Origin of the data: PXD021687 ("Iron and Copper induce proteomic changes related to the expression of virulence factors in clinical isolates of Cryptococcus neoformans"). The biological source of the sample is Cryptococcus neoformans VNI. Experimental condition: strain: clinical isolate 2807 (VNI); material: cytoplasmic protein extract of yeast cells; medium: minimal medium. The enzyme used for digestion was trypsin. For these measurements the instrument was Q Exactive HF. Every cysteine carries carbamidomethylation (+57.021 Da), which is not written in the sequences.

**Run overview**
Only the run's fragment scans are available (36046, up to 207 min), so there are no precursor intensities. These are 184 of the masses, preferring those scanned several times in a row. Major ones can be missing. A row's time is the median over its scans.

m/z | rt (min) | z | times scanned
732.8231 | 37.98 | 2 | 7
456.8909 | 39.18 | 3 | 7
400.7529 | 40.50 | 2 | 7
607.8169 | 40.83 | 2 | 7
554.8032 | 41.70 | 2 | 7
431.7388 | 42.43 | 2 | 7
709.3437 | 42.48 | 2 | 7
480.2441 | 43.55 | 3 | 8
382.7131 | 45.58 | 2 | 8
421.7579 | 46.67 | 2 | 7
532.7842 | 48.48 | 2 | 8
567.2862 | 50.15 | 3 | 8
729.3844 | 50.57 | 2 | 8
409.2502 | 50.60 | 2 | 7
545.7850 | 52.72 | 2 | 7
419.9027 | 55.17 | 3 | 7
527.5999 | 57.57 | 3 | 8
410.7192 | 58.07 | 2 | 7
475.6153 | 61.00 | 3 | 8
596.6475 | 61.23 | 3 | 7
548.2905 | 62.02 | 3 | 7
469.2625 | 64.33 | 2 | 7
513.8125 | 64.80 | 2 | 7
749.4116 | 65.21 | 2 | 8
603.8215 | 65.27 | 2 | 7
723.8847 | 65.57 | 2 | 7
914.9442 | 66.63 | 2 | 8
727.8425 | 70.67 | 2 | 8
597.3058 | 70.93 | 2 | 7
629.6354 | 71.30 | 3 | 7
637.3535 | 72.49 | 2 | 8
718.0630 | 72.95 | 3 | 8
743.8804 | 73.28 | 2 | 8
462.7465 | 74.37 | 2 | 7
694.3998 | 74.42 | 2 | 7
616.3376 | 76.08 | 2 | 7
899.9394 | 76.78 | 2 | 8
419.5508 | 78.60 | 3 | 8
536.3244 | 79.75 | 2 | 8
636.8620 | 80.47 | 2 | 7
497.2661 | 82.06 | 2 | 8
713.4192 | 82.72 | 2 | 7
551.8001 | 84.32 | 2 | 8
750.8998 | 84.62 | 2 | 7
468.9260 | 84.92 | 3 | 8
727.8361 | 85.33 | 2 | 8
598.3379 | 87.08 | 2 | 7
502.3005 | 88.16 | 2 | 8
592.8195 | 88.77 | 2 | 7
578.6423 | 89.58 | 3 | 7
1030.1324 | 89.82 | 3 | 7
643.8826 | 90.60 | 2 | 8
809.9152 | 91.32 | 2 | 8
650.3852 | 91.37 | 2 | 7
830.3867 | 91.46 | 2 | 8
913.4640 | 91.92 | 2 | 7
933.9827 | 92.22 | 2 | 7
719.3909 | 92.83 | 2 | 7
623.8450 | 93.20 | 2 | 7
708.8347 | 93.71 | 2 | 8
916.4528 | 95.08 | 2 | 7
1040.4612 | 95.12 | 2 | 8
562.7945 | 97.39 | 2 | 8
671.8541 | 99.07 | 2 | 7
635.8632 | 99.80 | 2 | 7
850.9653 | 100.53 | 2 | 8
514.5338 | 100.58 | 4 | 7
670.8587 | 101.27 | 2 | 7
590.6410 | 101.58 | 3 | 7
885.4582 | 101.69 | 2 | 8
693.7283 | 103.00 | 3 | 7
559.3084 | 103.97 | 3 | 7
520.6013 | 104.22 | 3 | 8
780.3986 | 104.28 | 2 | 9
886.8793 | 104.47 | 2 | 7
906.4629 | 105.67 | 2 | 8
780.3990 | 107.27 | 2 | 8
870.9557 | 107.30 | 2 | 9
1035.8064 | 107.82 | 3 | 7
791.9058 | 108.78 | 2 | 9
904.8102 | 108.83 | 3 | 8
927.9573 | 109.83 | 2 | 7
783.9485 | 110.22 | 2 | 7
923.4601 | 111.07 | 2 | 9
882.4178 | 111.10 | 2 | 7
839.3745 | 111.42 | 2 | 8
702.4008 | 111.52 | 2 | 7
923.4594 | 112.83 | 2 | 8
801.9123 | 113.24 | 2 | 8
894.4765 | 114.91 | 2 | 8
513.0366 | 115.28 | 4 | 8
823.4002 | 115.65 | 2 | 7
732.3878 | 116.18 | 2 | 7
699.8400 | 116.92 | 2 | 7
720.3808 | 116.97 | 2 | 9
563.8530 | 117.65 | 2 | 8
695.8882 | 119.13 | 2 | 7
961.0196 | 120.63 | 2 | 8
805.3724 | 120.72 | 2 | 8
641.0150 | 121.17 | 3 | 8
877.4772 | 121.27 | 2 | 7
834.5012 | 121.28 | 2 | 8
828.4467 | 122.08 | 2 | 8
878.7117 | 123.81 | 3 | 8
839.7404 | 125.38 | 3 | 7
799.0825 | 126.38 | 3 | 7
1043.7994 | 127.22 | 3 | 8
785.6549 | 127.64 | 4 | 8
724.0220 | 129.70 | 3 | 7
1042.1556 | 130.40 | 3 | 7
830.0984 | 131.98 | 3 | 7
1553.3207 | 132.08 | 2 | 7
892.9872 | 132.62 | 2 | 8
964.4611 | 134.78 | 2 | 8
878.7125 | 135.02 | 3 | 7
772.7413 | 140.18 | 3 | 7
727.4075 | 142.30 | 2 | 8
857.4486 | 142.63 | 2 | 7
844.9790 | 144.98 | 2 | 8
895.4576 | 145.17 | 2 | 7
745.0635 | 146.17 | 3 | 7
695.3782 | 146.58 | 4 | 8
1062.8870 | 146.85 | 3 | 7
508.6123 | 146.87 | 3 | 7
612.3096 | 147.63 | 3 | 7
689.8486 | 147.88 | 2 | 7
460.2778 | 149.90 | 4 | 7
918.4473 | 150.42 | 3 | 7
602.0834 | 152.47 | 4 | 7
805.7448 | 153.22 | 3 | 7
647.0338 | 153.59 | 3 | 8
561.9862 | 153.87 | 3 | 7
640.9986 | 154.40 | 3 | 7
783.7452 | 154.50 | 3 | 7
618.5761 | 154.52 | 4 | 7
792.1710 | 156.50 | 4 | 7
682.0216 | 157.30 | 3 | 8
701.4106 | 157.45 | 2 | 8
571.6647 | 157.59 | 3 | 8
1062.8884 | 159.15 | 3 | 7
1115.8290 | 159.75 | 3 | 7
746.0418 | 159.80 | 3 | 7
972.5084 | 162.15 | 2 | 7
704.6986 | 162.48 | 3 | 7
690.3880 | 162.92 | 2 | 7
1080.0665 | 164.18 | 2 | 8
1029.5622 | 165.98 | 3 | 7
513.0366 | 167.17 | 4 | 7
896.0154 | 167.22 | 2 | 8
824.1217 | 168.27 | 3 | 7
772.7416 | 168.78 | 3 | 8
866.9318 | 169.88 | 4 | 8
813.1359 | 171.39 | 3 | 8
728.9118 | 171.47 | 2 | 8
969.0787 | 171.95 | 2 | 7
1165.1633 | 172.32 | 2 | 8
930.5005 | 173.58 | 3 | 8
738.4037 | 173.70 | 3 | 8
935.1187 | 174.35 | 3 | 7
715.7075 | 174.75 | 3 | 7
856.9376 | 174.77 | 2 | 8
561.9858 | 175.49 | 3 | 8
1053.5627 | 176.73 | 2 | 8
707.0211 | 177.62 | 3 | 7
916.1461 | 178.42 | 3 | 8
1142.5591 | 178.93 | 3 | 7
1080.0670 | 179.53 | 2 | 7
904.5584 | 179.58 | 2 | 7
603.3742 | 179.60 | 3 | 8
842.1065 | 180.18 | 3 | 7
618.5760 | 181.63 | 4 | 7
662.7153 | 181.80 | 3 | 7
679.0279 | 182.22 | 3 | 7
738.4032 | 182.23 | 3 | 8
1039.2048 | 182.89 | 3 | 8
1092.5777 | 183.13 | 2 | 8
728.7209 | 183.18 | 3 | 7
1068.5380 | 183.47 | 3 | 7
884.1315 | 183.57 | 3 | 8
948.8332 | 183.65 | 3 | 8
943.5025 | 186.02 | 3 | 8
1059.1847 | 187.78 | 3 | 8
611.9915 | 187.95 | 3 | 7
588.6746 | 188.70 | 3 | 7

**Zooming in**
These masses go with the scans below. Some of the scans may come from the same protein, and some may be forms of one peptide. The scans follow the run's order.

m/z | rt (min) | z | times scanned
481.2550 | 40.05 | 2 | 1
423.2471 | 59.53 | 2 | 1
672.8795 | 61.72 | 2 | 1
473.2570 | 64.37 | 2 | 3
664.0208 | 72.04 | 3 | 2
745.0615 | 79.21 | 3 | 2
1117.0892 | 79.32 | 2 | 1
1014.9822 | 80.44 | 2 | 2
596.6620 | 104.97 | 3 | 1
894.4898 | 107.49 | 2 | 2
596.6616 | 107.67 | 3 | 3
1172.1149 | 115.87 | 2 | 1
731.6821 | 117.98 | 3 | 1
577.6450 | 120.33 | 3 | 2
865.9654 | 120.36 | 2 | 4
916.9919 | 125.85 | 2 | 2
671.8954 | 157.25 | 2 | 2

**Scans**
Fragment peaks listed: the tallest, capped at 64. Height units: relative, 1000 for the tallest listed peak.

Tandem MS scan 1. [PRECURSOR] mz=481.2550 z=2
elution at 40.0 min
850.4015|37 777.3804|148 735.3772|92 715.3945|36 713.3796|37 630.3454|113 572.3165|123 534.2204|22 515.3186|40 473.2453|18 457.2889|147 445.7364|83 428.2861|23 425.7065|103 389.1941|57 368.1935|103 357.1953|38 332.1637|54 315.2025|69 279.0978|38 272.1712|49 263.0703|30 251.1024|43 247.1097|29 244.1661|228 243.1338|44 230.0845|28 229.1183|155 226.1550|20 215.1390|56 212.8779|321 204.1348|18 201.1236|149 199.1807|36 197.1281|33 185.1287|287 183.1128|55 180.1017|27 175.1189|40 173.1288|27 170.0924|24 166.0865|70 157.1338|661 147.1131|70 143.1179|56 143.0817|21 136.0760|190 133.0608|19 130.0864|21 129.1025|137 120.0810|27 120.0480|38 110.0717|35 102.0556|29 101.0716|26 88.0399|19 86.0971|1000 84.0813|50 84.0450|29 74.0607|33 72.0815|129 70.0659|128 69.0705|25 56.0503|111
Rank 1: ALM[Oxidation]DSLAPK (prob. 0.99)
From: Plasma membrane ATPase (CNAG_06400, J9VWK6)
Peak assignments:
70.0659	immonium P
84.0813	immonium K-NH3
86.0971	immonium L/I
88.0399	immonium D
129.1025	y1-H2O
130.0864	y1-NH3
147.1131	y1
157.1338	a2
173.1288	internal SL-CO
183.1128	internal SL-H2O
185.1287	b2
201.1236	internal SL
226.1550	y2-H2O
244.1661	y2
263.0703	internal M[Oxidation]D
315.2025	y3
332.1637	b3
357.1953	y7-CH4SO++
389.1941	y7++
428.2861	y4
445.7364	y8++
515.3186	y5
534.2204	b5
630.3454	y6
713.3796	y7-CH4SO
777.3804	y7

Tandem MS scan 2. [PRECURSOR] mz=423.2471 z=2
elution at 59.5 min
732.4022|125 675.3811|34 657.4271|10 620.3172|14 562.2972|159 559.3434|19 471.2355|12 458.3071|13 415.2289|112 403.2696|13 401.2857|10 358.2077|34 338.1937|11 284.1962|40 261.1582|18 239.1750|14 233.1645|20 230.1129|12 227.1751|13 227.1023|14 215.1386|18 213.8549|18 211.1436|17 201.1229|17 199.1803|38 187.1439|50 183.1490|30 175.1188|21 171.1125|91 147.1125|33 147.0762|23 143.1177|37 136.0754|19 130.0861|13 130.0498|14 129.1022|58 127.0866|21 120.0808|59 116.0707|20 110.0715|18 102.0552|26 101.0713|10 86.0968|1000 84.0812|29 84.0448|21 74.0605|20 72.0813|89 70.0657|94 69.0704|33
Rank 1: IGIFGPNK (prob. 0.99)
From: Plasma membrane ATPase (CNAG_06400, J9VWK6)
Peak assignments:
70.0657	immonium P
84.0812	immonium K-NH3
86.0968	immonium L/I
120.0808	immonium F
129.1022	y1-H2O
130.0861	y1-NH3
143.1177	a2
147.1125	y1
171.1125	b2
261.1582	y2
284.1962	b3
338.1937	y6++
358.2077	y3
415.2289	y4
562.2972	y5
675.3811	y6
732.4022	y7

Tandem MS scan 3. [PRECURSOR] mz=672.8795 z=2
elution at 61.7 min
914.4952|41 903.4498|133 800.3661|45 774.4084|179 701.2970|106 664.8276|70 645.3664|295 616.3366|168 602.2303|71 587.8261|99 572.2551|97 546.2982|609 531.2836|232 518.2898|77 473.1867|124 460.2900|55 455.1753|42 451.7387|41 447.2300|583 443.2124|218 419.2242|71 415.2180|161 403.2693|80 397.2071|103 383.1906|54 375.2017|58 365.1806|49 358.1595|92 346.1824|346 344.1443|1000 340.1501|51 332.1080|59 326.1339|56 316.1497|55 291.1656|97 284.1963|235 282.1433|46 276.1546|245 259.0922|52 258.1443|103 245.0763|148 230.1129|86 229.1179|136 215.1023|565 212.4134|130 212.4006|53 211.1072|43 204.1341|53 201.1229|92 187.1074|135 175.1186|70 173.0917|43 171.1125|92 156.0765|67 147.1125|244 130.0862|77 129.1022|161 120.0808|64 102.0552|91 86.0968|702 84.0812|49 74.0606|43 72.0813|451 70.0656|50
Relative to scan 2, the neutral mass is about 499.26 Da heavier. The peaks in common include that scan's b2, b3 and y1. Shifted by that mass, divided by the ion's charge: scan 2's y4 to 914.4952 (y8 here), y6++ to 587.8261 (y10++ here).
Rank 1: IGIFGPNKLEEK (prob. 0.99)
From: Plasma membrane ATPase (CNAG_06400, J9VWK6)
Peak assignments:
70.0656	immonium P
84.0812	immonium K-NH3
86.0968	immonium L/I
102.0552	immonium E
120.0808	immonium F
129.1022	y1-H2O
130.0862	y1-NH3
147.1125	y1
171.1125	b2
258.1443	y2-H2O
276.1546	y2
284.1963	b3
375.2017	internal GIFG
531.2836	y9++
587.8261	y10++
616.3366	y11++
914.4952	y8
Likely interfering peptide: VDEVEEVVTGNR [z=2] - y1 175.1186, b2 215.1023, b3 344.1443, y3 346.1824, b4 443.2124, y4 447.2300, y5 546.2982, b5 572.2551, y6 645.3664, b6 701.2970, y7 774.4084, b7 800.3661, y8 903.4498

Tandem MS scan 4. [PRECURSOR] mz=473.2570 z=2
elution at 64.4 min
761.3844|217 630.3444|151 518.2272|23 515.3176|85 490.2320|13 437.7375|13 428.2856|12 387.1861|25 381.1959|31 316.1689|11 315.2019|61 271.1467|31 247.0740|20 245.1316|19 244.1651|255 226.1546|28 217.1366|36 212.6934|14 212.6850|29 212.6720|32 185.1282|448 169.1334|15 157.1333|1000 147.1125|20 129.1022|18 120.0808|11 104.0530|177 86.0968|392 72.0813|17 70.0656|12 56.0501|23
Compared with scan 1, the neutral mass is about 16.00 Da lighter. Recurring here: that scan's b2, y1, y2, y3, y4, y5 and y6. Shifted by that mass, divided by the ion's charge: that scan's b3 to 316.1689, b5 to 518.2272, y7 to 761.3844, y7++ to 381.1959, y8++ to 437.7375.
Rank 1: ALMDSLAPK (prob. 0.99)
From: Plasma membrane ATPase (CNAG_06400, J9VWK6)
Peak assignments:
70.0656	immonium P
86.0968	immonium L/I
104.0530	immonium M
129.1022	y1-H2O
147.1125	y1
157.1333	a2
185.1282	b2
217.1366	internal LM-CO
226.1546	y2-H2O
244.1651	y2
245.1316	internal LM
247.0740	internal MD
315.2019	y3
316.1689	b3
381.1959	y7++
387.1861	internal DSLA
428.2856	y4
437.7375	y8++
490.2320	a5
515.3176	y5
518.2272	b5
630.3444	y6
761.3844	y7

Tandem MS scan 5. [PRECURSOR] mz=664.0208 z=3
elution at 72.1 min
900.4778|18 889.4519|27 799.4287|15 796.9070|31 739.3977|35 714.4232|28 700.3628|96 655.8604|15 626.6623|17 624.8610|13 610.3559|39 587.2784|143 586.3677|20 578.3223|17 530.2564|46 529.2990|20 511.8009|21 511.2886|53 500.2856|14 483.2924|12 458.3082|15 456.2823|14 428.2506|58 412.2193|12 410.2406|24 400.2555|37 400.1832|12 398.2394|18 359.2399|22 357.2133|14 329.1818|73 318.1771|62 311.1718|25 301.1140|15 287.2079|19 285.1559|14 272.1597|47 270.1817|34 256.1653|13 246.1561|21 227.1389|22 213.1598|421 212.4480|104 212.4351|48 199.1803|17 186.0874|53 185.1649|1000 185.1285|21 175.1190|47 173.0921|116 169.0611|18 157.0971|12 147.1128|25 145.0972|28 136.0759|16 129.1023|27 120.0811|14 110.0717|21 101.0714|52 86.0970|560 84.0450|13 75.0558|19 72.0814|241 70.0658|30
Rank 1: LVGQDNDQVGHLQQVLAR (prob. 0.99)
From: Plasma membrane ATPase (CNAG_06400, J9VWK6)
Peak assignments:
72.0814	immonium V
84.0450	immonium Q-NH3
86.0970	immonium L/I
101.0714	immonium Q
110.0717	immonium H
129.1023	internal VG-CO
157.0971	internal VG
175.1190	y1
185.1285	internal LA
185.1649	a2
186.0874	internal GQ
213.1598	b2
246.1561	y2
270.1817	b3
285.1559	internal VGQ
301.1140	internal GQD
359.2399	y3
398.2394	b4
400.1832	internal VGQD
458.3082	y4
586.3677	y5
624.8610	y11++
714.4232	y6
739.3977	y13++
796.9070	y14++
889.4519	y16++

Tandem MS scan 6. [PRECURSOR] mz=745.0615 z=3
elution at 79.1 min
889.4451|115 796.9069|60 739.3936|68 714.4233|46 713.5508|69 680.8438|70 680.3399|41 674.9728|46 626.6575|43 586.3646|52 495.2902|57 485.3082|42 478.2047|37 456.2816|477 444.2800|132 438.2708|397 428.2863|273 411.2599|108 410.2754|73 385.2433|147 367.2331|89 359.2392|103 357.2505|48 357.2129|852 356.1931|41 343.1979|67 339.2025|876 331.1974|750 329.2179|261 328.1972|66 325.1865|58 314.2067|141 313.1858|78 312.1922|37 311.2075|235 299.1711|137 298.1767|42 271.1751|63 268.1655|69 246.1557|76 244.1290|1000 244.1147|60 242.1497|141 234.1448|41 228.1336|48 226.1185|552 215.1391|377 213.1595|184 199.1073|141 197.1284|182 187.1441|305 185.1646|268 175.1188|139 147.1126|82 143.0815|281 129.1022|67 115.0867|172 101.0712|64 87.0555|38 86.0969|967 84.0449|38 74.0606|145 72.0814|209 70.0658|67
Against scan 5, the neutral mass is about 243.12 Da heavier. The peaks in common include that scan's y1, y2, y3, y5, y6, y13++, y14++ and y16++. Moved by the same mass: that scan's b2 to 456.2816 (b5 here).
Rank 1: AATLVGQDNDQVGHLQQVLAR (prob. 0.99)
From: Plasma membrane ATPase (CNAG_06400, J9VWK6)
Peak assignments:
72.0814	immonium V
74.0606	immonium T
84.0449	immonium Q-NH3
86.0969	immonium L/I
87.0555	immonium N
101.0712	immonium Q
115.0867	a2
143.0815	b2
175.1188	y1
185.1646	internal LV-CO
187.1441	internal TL-CO
197.1284	internal TL-H2O
213.1595	internal LV
215.1391	internal TL
226.1185	b3-H2O
228.1336	internal QV
242.1497	internal LQ
244.1290	b3
246.1557	y2
314.2067	internal TLV
329.2179	a4
339.2025	b4-H2O
356.1931	internal QQV
357.2129	b4
359.2392	y3
385.2433	internal ATLV
428.2863	a5
438.2708	b5-H2O
456.2816	b5
495.2902	b6-H2O
586.3646	y5
714.4233	y6
739.3936	y13++
796.9069	y14++
889.4451	y16++

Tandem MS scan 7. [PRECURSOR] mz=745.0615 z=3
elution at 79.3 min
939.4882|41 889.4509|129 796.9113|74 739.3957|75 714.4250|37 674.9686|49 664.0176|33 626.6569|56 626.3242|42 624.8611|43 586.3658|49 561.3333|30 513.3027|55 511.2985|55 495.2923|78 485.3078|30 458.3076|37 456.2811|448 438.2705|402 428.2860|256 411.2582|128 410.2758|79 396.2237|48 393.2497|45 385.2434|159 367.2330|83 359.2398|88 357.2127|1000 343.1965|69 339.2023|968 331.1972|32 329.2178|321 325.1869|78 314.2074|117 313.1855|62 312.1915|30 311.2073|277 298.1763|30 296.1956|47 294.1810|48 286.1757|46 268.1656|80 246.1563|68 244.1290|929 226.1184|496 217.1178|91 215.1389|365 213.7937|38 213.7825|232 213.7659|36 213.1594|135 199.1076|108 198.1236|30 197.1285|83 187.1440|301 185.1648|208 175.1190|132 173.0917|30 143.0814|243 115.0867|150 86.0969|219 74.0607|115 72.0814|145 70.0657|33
The same precursor as scan 6 and at about the same time. The peaks in common include that scan's y1, y2, y3, y5, y6, y13++, y14++ and y16++.
Rank 1: AATLVGQDNDQVGHLQQVLAR (prob. 0.99)
From: Plasma membrane ATPase (CNAG_06400, J9VWK6)
Peak assignments:
72.0814	immonium V
74.0607	immonium T
86.0969	immonium L/I
115.0867	a2
143.0814	b2
173.0917	internal AT
175.1190	y1
185.1648	internal LV-CO
187.1440	internal TL-CO
197.1285	internal TL-H2O
213.1594	internal LV
215.1389	internal TL
226.1184	b3-H2O
244.1290	b3
246.1563	y2
268.1656	internal ATL-H2O
286.1757	internal ATL
296.1956	internal TLV-H2O
314.2074	internal TLV
329.2178	a4
339.2023	b4-H2O
357.2127	b4
359.2398	y3
385.2434	internal ATLV
428.2860	a5
438.2705	b5-H2O
456.2811	b5
458.3076	y4
485.3078	a6
495.2923	b6-H2O
511.2985	y9++
513.3027	b6
586.3658	y5
624.8611	y11++
664.0176	y18+++
714.4250	y6
739.3957	y13++
796.9113	y14++
889.4509	y16++

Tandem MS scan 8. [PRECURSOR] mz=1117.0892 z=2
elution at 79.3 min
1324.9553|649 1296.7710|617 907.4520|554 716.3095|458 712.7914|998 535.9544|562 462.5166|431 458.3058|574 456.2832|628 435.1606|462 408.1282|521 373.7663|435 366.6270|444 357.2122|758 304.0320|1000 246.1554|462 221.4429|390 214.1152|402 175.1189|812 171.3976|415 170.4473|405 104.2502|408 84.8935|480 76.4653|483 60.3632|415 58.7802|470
Same neutral mass as scan 6, at another charge and at about the same time. The peaks in common include scan 6's b4, b5, y1 and y2.
Rank 1: AATLVGQDNDQVGHLQQVLAR (prob. 0.90)
From: Plasma membrane ATPase (CNAG_06400, J9VWK6)
Peak assignments:
175.1189	y1
246.1554	y2
357.2122	b4
456.2832	b5
458.3058	y4

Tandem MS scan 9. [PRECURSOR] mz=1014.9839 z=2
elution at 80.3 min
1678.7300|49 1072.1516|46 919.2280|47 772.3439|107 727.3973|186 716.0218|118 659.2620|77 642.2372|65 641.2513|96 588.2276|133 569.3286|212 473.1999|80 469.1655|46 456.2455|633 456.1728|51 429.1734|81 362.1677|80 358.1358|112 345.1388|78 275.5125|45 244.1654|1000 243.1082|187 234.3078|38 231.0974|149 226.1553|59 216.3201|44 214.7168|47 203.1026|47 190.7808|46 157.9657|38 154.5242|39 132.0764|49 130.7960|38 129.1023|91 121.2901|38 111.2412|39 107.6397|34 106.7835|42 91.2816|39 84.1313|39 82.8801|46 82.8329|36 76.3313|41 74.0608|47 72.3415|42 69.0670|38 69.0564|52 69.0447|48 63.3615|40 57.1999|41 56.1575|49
Rank 1: TENQDAIDGCVVGTLPDPK (prob. 0.99)
From: Plasma membrane ATPase (CNAG_06400, J9VWK6)
Peak assignments:
74.0608	a1
129.1023	y1-H2O
203.1026	a2
226.1553	y2-H2O
231.0974	b2
243.1082	internal NQ
244.1654	y2
345.1388	b3
358.1358	internal NQD
429.1734	internal NQDA
456.1728	b4-NH3
456.2455	y4
473.1999	b4
569.3286	y5
588.2276	b5
641.2513	b6-H2O
642.2372	b6-NH3
659.2620	b6
727.3973	y7
772.3439	b7

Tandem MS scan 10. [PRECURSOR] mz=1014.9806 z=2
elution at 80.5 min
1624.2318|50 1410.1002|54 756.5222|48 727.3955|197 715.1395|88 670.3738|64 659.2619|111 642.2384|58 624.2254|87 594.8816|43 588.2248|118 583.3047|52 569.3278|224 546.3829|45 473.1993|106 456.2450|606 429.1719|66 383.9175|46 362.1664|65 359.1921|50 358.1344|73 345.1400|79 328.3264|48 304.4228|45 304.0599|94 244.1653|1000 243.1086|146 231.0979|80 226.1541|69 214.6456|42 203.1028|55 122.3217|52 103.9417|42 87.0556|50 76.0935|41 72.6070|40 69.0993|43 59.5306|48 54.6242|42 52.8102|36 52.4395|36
The same precursor as scan 9 and at about the same time. Recurring here: that scan's b3, b4, b5, b6, y2, y4, y5 and y7.
Rank 1: TENQDAIDGCVVGTLPDPK (prob. 0.99)
From: Plasma membrane ATPase (CNAG_06400, J9VWK6)
Peak assignments:
87.0556	immonium N
203.1028	a2
226.1541	y2-H2O
231.0979	b2
243.1086	internal NQ
244.1653	y2
345.1400	b3
358.1344	internal NQD
359.1921	y3
429.1719	internal NQDA
456.2450	y4
473.1993	b4
569.3278	y5
588.2248	b5
642.2384	b6-NH3
659.2619	b6
670.3738	y6
727.3955	y7

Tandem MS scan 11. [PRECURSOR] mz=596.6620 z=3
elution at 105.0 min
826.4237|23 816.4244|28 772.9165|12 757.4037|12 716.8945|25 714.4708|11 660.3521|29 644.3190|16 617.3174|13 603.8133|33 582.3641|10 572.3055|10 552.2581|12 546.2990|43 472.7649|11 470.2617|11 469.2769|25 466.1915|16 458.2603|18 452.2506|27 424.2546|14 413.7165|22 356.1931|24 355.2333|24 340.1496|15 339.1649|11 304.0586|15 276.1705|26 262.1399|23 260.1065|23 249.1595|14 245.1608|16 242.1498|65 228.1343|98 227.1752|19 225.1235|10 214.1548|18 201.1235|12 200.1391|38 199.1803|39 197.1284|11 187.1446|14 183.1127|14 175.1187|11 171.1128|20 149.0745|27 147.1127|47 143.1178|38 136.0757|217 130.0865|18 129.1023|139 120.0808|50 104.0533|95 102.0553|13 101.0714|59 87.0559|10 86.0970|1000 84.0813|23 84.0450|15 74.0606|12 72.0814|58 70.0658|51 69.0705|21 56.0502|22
Rank 1: GGIQLLDFKPFNPVDK (prob. 0.99)
From: Plasma membrane ATPase (CNAG_06400, J9VWK6)
Peak assignments:
70.0658	immonium P
72.0814	immonium V
74.0606	y1++
84.0450	immonium Q-NH3
84.0813	immonium K-NH3
86.0970	immonium L/I
87.0559	a2
101.0714	immonium Q
120.0808	immonium F
129.1023	y1-H2O
130.0865	y1-NH3
143.1178	internal GI-CO
147.1127	y1
171.1128	internal GI
197.1284	internal PV
199.1803	internal LL-CO
200.1391	a3
214.1548	internal IQ-CO
227.1752	internal LL
228.1343	b3
242.1498	internal IQ
262.1399	y2
276.1705	internal FK
339.1649	b4-NH3
355.2333	internal IQL
356.1931	b4
452.2506	b5-NH3
458.2603	y4
469.2769	b5
470.2617	internal QLLD
472.7649	y8++
546.2990	y9++
572.3055	y5
582.3641	b6
603.8133	y10++
660.3521	y11++
716.8945	y12++
816.4244	y7

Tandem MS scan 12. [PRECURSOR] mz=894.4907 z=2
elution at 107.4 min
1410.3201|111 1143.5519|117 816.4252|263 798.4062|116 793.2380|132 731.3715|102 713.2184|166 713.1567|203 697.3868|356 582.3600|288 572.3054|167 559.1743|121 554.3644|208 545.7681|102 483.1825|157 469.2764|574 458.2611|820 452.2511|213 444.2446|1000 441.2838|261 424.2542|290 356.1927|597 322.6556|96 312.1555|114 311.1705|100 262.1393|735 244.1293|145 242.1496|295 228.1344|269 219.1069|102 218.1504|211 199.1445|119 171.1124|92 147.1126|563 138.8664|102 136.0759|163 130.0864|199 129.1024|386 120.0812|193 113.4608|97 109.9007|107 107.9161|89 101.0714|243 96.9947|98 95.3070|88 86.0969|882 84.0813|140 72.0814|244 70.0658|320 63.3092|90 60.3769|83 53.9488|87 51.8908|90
Same neutral mass as scan 11, in a different charge state, but 2 min later. The peaks in common include that scan's b4, b5, b6, y1, y2, y4, y5 and y7.
Rank 1: GGIQLLDFKPFNPVDK (prob. 0.99)
From: Plasma membrane ATPase (CNAG_06400, J9VWK6)
Peak assignments:
70.0658	immonium P
72.0814	immonium V
84.0813	immonium K-NH3
86.0969	immonium L/I
101.0714	immonium Q
120.0812	immonium F
129.1024	y1-H2O
130.0864	y1-NH3
147.1126	y1
171.1124	internal GI
228.1344	b3
242.1496	internal IQ
244.1293	y2-H2O
262.1393	y2
311.1705	internal NPV
312.1555	internal PVD
356.1927	b4
441.2838	a5
452.2511	b5-NH3
458.2611	y4
469.2764	b5
554.3644	a6
572.3054	y5
582.3600	b6
697.3868	b7
798.4062	y7-H2O
816.4252	y7

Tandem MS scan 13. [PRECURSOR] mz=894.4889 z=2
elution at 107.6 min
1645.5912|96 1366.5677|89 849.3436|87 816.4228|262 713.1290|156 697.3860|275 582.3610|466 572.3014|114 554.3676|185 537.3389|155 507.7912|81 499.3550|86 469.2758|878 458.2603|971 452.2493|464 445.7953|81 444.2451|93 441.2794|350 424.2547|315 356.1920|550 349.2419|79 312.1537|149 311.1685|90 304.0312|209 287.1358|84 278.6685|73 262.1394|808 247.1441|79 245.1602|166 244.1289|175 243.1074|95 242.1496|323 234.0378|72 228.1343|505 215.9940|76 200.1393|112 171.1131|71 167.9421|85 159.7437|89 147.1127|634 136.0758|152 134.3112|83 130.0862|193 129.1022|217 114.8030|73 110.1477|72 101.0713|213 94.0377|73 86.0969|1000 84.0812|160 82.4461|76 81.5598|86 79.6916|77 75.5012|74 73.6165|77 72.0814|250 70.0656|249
Same neutral mass as scan 11, in a different charge state, but 3 min later. Shared peaks include that scan's b4, b5, b6, y1, y2, y4, y5 and y7.
Rank 1: GGIQLLDFKPFNPVDK (prob. 0.99)
From: Plasma membrane ATPase (CNAG_06400, J9VWK6)
Peak assignments:
70.0656	immonium P
72.0814	immonium V
84.0812	immonium K-NH3
86.0969	immonium L/I
101.0713	immonium Q
129.1022	y1-H2O
130.0862	y1-NH3
147.1127	y1
171.1131	internal GI
200.1393	a3
228.1343	b3
242.1496	internal IQ
244.1289	y2-H2O
262.1394	y2
311.1685	internal NPV
312.1537	internal PVD
356.1920	b4
441.2794	a5
452.2493	b5-NH3
458.2603	y4
469.2758	b5
554.3676	a6
572.3014	y5
582.3610	b6
697.3860	b7
816.4228	y7

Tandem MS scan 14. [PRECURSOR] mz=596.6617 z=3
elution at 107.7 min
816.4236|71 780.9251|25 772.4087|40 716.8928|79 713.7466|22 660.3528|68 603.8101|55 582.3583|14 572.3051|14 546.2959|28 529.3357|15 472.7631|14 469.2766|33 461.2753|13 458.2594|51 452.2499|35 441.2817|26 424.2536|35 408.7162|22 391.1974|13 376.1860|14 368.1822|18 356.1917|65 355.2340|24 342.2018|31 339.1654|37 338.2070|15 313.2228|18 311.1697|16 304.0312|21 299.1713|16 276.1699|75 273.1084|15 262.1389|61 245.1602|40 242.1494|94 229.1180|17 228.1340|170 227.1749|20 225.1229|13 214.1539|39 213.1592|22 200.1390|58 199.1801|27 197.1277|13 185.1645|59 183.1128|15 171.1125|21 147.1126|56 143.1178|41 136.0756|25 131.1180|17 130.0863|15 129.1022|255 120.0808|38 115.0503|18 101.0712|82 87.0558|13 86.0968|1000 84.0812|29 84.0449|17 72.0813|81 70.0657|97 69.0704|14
Same neutral mass as scan 13, at another charge and at about the same time. Shared peaks include that scan's b4, b5, b6, y1, y2, y4, y5 and y7.
Rank 1: GGIQLLDFKPFNPVDK (prob. 0.99)
From: Plasma membrane ATPase (CNAG_06400, J9VWK6)
Peak assignments:
70.0657	immonium P
72.0813	immonium V
84.0449	immonium Q-NH3
84.0812	immonium K-NH3
86.0968	immonium L/I
87.0558	a2
101.0712	immonium Q
115.0503	b2
120.0808	immonium F
129.1022	y1-H2O
130.0863	y1-NH3
143.1178	internal GI-CO
147.1126	y1
171.1125	internal GI
197.1277	internal PV
199.1801	internal LL-CO
200.1390	a3
214.1539	internal IQ-CO
227.1749	internal LL
228.1340	b3
229.1180	internal LD
242.1494	internal IQ
262.1389	y2
276.1699	internal FK
299.1713	internal GIQ
311.1697	internal NPV
339.1654	b4-NH3
342.2018	internal LLD
355.2340	internal IQL
356.1917	b4
376.1860	internal LDF
391.1974	internal DFK
408.7162	y7++
441.2817	a5
452.2499	b5-NH3
458.2594	y4
469.2766	b5
472.7631	y8++
546.2959	y9++
572.3051	y5
582.3583	b6
603.8101	y10++
660.3528	y11++
716.8928	y12++
772.4087	y13-NH3++
780.9251	y13++
816.4236	y7

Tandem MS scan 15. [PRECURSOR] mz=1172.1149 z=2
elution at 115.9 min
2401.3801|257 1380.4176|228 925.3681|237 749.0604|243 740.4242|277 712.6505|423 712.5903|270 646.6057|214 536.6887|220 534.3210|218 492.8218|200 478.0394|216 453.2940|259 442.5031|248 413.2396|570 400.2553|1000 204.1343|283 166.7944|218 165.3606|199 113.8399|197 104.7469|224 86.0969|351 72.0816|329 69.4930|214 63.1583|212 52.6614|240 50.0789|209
Rank 1: LVEAIDVSMDQAALTGESLPVGK (prob. 0.60)
From: Plasma membrane ATPase (CNAG_06400, J9VWK6), if the peptide is right
Peak assignments:
72.0816	immonium V
86.0969	immonium L/I
204.1343	y2
400.2553	y4
413.2396	b4
740.4242	b7

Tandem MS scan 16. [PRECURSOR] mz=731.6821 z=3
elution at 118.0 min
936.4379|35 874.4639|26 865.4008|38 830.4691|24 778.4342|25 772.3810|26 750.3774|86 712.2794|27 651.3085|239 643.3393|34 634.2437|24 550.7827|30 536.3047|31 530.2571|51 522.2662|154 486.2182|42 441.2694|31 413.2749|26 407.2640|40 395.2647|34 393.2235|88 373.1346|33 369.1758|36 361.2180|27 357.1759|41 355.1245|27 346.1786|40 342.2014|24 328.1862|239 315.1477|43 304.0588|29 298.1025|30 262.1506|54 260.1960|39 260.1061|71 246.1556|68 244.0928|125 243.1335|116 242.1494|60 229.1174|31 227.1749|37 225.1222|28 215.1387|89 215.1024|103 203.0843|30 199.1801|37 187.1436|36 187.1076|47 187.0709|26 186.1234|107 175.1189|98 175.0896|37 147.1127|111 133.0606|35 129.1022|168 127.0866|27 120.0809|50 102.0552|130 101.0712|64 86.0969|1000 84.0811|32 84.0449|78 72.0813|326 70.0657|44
Rank 1: GKTNELEDQLEADVEEFAR (prob. 0.99)
From: Plasma membrane ATPase (CNAG_06400, J9VWK6)
Peak assignments:
72.0813	immonium V
84.0449	immonium E-H2O
84.0811	immonium K-NH3
86.0969	immonium L/I
101.0712	immonium Q
102.0552	immonium E
120.0809	immonium F
175.1189	y1
186.1234	b2
187.0709	internal AD
215.1387	internal EL-CO
225.1222	internal EL-H2O
229.1174	internal VE
242.1494	internal QL
243.1335	internal EL
244.0928	internal NE
246.1556	y2
355.1245	internal EDQ-H2O
357.1759	internal NEL
373.1346	internal EDQ
393.2235	y3
486.2182	internal NELE
522.2662	y4
530.2571	b5
643.3393	b6
651.3085	y5
750.3774	y6
772.3810	b7
865.4008	y7
936.4379	y8
Likely interfering peptide: VDLLNQEIEFLK [z=2] - y1 147.1127, b2 215.1024, y2 260.1960, b3 328.1862, y3 407.2640, b4 441.2694, y4 536.3047, y6 778.4342

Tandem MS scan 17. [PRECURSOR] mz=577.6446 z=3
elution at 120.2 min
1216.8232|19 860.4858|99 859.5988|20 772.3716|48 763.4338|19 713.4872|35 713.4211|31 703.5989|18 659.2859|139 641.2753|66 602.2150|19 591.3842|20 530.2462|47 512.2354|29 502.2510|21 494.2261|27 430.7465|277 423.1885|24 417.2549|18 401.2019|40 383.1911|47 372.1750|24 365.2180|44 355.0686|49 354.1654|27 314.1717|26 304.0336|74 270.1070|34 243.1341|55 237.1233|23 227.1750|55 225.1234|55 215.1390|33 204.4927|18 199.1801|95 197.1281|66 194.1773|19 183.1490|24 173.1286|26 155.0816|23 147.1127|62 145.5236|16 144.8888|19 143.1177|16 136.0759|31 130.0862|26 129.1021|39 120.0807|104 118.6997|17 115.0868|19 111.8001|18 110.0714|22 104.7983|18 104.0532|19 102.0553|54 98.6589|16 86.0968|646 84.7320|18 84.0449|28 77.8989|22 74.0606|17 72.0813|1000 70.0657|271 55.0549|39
Rank 1: EIESAELVPGDLIAFK (prob. 0.99)
From: Plasma membrane ATPase (CNAG_06400, J9VWK6)
Peak assignments:
70.0657	immonium P
72.0813	immonium V
74.0606	y1++
84.0449	immonium E-H2O
86.0968	immonium L/I
102.0553	a1
120.0807	immonium F
129.1021	y1-H2O
130.0862	y1-NH3
147.1127	y1
155.0816	internal PG
197.1281	internal VP
199.1801	internal LI-CO
215.1390	a2
225.1234	b2-H2O
227.1750	internal LI
243.1341	b2
270.1070	internal PGD
314.1717	internal AEL
354.1654	b3-H2O
365.2180	y3
372.1750	b3
383.1911	internal PGDL
401.2019	internal IESA
430.7465	y8++
502.2510	a5
512.2354	b5-H2O
530.2462	b5
591.3842	y5
641.2753	b6-H2O
659.2859	b6
763.4338	y7
772.3716	b7
860.4858	y8

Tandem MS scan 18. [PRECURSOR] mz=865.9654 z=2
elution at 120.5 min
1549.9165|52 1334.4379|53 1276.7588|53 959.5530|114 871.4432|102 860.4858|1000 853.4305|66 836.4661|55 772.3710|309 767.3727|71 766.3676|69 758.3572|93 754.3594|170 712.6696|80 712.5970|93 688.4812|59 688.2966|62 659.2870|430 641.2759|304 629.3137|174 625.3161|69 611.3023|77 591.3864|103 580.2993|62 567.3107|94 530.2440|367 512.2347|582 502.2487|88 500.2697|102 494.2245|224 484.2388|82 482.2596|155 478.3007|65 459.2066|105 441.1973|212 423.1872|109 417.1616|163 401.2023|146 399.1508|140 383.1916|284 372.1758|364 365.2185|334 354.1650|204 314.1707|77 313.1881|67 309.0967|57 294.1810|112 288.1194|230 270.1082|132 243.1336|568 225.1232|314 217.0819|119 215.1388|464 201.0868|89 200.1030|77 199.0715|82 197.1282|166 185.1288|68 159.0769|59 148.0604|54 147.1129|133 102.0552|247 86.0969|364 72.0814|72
Same neutral mass as scan 17, at another charge and at about the same time. Shared peaks include that scan's b3, b5, b6, b7, y1, y3, y5 and y8.
Rank 1: EIESAELVPGDLIAFK (prob. 0.99)
From: Plasma membrane ATPase (CNAG_06400, J9VWK6)
Peak assignments:
72.0814	immonium V
86.0969	immonium L/I
102.0552	a1
147.1129	y1
159.0769	internal SA
185.1288	internal IA
197.1282	internal VP
199.0715	internal ES-H2O
201.0868	internal AE
215.1388	a2
217.0819	internal ES
225.1232	b2-H2O
243.1336	b2
270.1082	internal PGD
288.1194	internal ESA
294.1810	y2
314.1707	internal AEL
354.1650	b3-H2O
365.2185	y3
372.1758	b3
383.1916	internal PGDL
401.2023	internal IESA
417.1616	internal ESAE
441.1973	b4-H2O
459.2066	b4
478.3007	y4
502.2487	a5
512.2347	b5-H2O
530.2440	b5
567.3107	internal PGDLIA
591.3864	y5
641.2759	b6-H2O
659.2870	b6
754.3594	b7-H2O
772.3710	b7
853.4305	b8-H2O
860.4858	y8
871.4432	b8
959.5530	y9

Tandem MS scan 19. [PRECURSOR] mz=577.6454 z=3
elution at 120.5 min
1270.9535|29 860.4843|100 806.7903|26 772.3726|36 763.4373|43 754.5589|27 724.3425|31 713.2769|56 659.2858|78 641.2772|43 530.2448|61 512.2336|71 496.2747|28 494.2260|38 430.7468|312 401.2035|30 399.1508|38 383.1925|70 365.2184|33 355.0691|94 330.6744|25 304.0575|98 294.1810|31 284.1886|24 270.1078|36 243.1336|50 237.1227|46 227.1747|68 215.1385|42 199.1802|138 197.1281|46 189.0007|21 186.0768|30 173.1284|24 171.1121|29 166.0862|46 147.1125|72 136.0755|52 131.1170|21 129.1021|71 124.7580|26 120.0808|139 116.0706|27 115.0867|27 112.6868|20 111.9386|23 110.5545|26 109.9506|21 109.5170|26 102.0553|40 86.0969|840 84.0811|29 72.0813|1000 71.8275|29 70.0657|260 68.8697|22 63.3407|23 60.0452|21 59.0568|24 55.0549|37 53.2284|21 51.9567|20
Same neutral mass as scan 18, in a different charge state and at about the same time. Recurring here: that scan's b2, b5, b6, b7, y1, y2, y3 and y8.
Rank 1: EIESAELVPGDLIAFK (prob. 0.99)
From: Plasma membrane ATPase (CNAG_06400, J9VWK6)
Peak assignments:
60.0452	immonium S
70.0657	immonium P
72.0813	immonium V
84.0811	immonium K-NH3
86.0969	immonium L/I
102.0553	a1
120.0808	immonium F
129.1021	y1-H2O
147.1125	y1
197.1281	internal VP
199.1802	internal LI-CO
215.1385	a2
227.1747	internal LI
243.1336	b2
270.1078	internal PGD
294.1810	y2
365.2184	y3
383.1925	internal PGDL
401.2035	internal IESA
430.7468	y8++
496.2747	internal PGDLI
512.2336	b5-H2O
530.2448	b5
641.2772	b6-H2O
659.2858	b6
763.4373	y7
772.3726	b7
860.4843	y8

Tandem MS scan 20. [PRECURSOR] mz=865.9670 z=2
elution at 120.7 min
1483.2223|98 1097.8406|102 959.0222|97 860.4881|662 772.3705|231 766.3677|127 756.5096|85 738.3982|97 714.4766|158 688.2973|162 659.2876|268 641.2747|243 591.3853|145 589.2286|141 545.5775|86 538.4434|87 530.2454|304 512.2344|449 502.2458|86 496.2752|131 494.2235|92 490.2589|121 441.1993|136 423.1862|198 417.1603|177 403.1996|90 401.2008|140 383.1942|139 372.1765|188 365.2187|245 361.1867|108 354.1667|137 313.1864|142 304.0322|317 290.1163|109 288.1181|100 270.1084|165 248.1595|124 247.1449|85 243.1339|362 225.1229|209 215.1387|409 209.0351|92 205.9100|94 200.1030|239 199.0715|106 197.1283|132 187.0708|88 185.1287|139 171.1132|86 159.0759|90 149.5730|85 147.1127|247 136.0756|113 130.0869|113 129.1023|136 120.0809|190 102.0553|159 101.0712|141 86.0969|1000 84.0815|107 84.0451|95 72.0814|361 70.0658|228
The same precursor as scan 18 and at about the same time. Recurring here: scan 18's b3, b5, b6, b7, y1, y3, y5 and y8.
Rank 1: EIESAELVPGDLIAFK (prob. 0.99)
From: Plasma membrane ATPase (CNAG_06400, J9VWK6)
Peak assignments:
70.0658	immonium P
72.0814	immonium V
84.0451	immonium E-H2O
84.0815	immonium K-NH3
86.0969	immonium L/I
102.0553	a1
120.0809	immonium F
129.1023	y1-H2O
130.0869	y1-NH3
147.1127	y1
159.0759	internal SA
185.1287	internal IA
197.1283	internal VP
215.1387	a2
225.1229	b2-H2O
243.1339	b2
270.1084	internal PGD
288.1181	internal ESA
354.1667	b3-H2O
365.2187	y3
372.1765	b3
383.1942	internal PGDL
401.2008	internal IESA
417.1603	internal ESAE
441.1993	b4-H2O
496.2752	internal PGDLI
512.2344	b5-H2O
530.2454	b5
591.3853	y5
641.2747	b6-H2O
659.2876	b6
772.3705	b7
860.4881	y8

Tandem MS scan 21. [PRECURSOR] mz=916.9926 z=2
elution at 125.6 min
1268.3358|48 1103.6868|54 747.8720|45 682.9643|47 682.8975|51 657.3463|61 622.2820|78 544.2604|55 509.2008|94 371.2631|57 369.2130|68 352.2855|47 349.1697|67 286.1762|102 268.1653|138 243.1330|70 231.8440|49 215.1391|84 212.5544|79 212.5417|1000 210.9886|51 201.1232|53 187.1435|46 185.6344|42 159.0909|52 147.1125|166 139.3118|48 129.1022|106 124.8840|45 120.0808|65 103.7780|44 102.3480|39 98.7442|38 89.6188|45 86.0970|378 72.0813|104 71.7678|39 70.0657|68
Rank 1: ITAIEELAGVTILCSDK (prob. 0.90)
From: Plasma membrane ATPase (CNAG_06400, J9VWK6)
Peak assignments:
72.0813	immonium V
86.0970	immonium L/I
129.1022	y1-H2O
147.1125	y1
187.1435	a2
215.1391	b2
268.1653	b3-H2O
286.1762	b3
349.1697	y3
509.2008	y4
622.2820	y5
657.3463	b6

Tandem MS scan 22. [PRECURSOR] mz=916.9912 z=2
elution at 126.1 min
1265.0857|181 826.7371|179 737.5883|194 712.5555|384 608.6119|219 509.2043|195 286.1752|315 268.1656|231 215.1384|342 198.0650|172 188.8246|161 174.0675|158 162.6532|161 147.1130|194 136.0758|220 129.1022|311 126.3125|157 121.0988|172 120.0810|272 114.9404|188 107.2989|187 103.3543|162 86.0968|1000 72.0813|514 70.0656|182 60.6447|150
The same precursor as scan 21 and at about the same time. Recurring here: that scan's b2, b3, y1 and y4.
Rank 1: ITAIEELAGVTILCSDK (prob. 0.90)
From: Plasma membrane ATPase (CNAG_06400, J9VWK6)
Peak assignments:
72.0813	immonium V
86.0968	immonium L/I
129.1022	y1-H2O
147.1130	y1
215.1384	b2
268.1656	b3-H2O
286.1752	b3
509.2043	y4

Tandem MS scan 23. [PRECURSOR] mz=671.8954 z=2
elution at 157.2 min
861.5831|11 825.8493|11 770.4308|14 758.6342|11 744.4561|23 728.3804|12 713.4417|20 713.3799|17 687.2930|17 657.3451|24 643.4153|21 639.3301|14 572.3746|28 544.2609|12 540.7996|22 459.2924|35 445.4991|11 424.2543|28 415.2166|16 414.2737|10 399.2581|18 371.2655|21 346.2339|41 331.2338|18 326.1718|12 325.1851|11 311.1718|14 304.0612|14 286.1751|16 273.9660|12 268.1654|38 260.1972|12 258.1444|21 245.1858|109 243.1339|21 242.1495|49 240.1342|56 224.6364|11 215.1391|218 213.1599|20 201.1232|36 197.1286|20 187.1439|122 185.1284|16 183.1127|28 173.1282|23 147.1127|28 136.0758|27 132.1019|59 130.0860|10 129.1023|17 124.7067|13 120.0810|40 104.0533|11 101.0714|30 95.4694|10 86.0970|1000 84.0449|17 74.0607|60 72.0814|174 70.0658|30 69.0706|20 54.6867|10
Compared with scan 21, this peptide measures about 490.19 Da lighter. Shared peaks include scan 21's b2, b3 and b6.
Rank 1: ITAIEELAGVTIL (prob. 0.99)
From: Plasma membrane ATPase (CNAG_06400, J9VWK6)
Peak assignments:
72.0814	immonium V
74.0607	immonium T
84.0449	immonium E-H2O
86.0970	immonium L/I
132.1019	y1
173.1282	internal VT-CO
183.1127	internal VT-H2O
185.1284	internal AI
187.1439	a2
197.1286	b2-H2O
201.1232	internal VT
215.1391	b2
240.1342	internal GVT-H2O
242.1495	internal LAG
243.1339	internal IE
245.1858	y2
258.1444	internal GVT
268.1654	b3-H2O
286.1751	b3
346.2339	y3
371.2655	a4
399.2581	b4
415.2166	internal TAIE
639.3301	b6-H2O
657.3451	b6
770.4308	b7

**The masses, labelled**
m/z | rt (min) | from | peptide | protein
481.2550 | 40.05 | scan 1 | ALM[Oxidation]DSLAPK | Plasma membrane ATPase (J9VWK6)
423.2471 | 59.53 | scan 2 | IGIFGPNK | Plasma membrane ATPase (J9VWK6)
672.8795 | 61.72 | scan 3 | IGIFGPNKLEEK | Plasma membrane ATPase (J9VWK6)
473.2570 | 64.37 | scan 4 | ALMDSLAPK | Plasma membrane ATPase (J9VWK6)
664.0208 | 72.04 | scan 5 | LVGQDNDQVGHLQQVLAR | Plasma membrane ATPase (J9VWK6)
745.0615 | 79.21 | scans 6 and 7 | AATLVGQDNDQVGHLQQVLAR | Plasma membrane ATPase (J9VWK6)
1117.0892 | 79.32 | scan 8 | AATLVGQDNDQVGHLQQVLAR | Plasma membrane ATPase (J9VWK6)
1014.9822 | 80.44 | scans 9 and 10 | TENQDAIDGCVVGTLPDPK | Plasma membrane ATPase (J9VWK6)
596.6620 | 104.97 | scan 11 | GGIQLLDFKPFNPVDK | Plasma membrane ATPase (J9VWK6)
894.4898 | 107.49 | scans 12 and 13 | GGIQLLDFKPFNPVDK | Plasma membrane ATPase (J9VWK6)
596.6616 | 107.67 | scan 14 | GGIQLLDFKPFNPVDK | Plasma membrane ATPase (J9VWK6)
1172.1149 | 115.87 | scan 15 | LVEAIDVSMDQAALTGESLPVGK (uncertain) | Plasma membrane ATPase (J9VWK6), if the peptide is right
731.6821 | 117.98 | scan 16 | GKTNELEDQLEADVEEFAR | Plasma membrane ATPase (J9VWK6)
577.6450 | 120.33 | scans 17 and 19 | EIESAELVPGDLIAFK | Plasma membrane ATPase (J9VWK6)
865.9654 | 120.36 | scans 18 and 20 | EIESAELVPGDLIAFK | Plasma membrane ATPase (J9VWK6)
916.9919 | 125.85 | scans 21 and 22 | ITAIEELAGVTILCSDK | Plasma membrane ATPase (J9VWK6)
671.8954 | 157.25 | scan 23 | ITAIEELAGVTIL | Plasma membrane ATPase (J9VWK6)

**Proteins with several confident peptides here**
- Scans 1, 2, 3, 4, 5, 6, 7, 8, 9, 10, 11, 12, 13, 14, 16, 17, 18, 19, 20, 21, 22 and 23: 11 peptides of Plasma membrane ATPase (CNAG_06400, J9VWK6). These scans cover residues 109-120, 190-198, 209-224, 290-310, 382-398, 435-453, 457-472 and 505-523 of its 998 residues. Scan 15 may belong here too.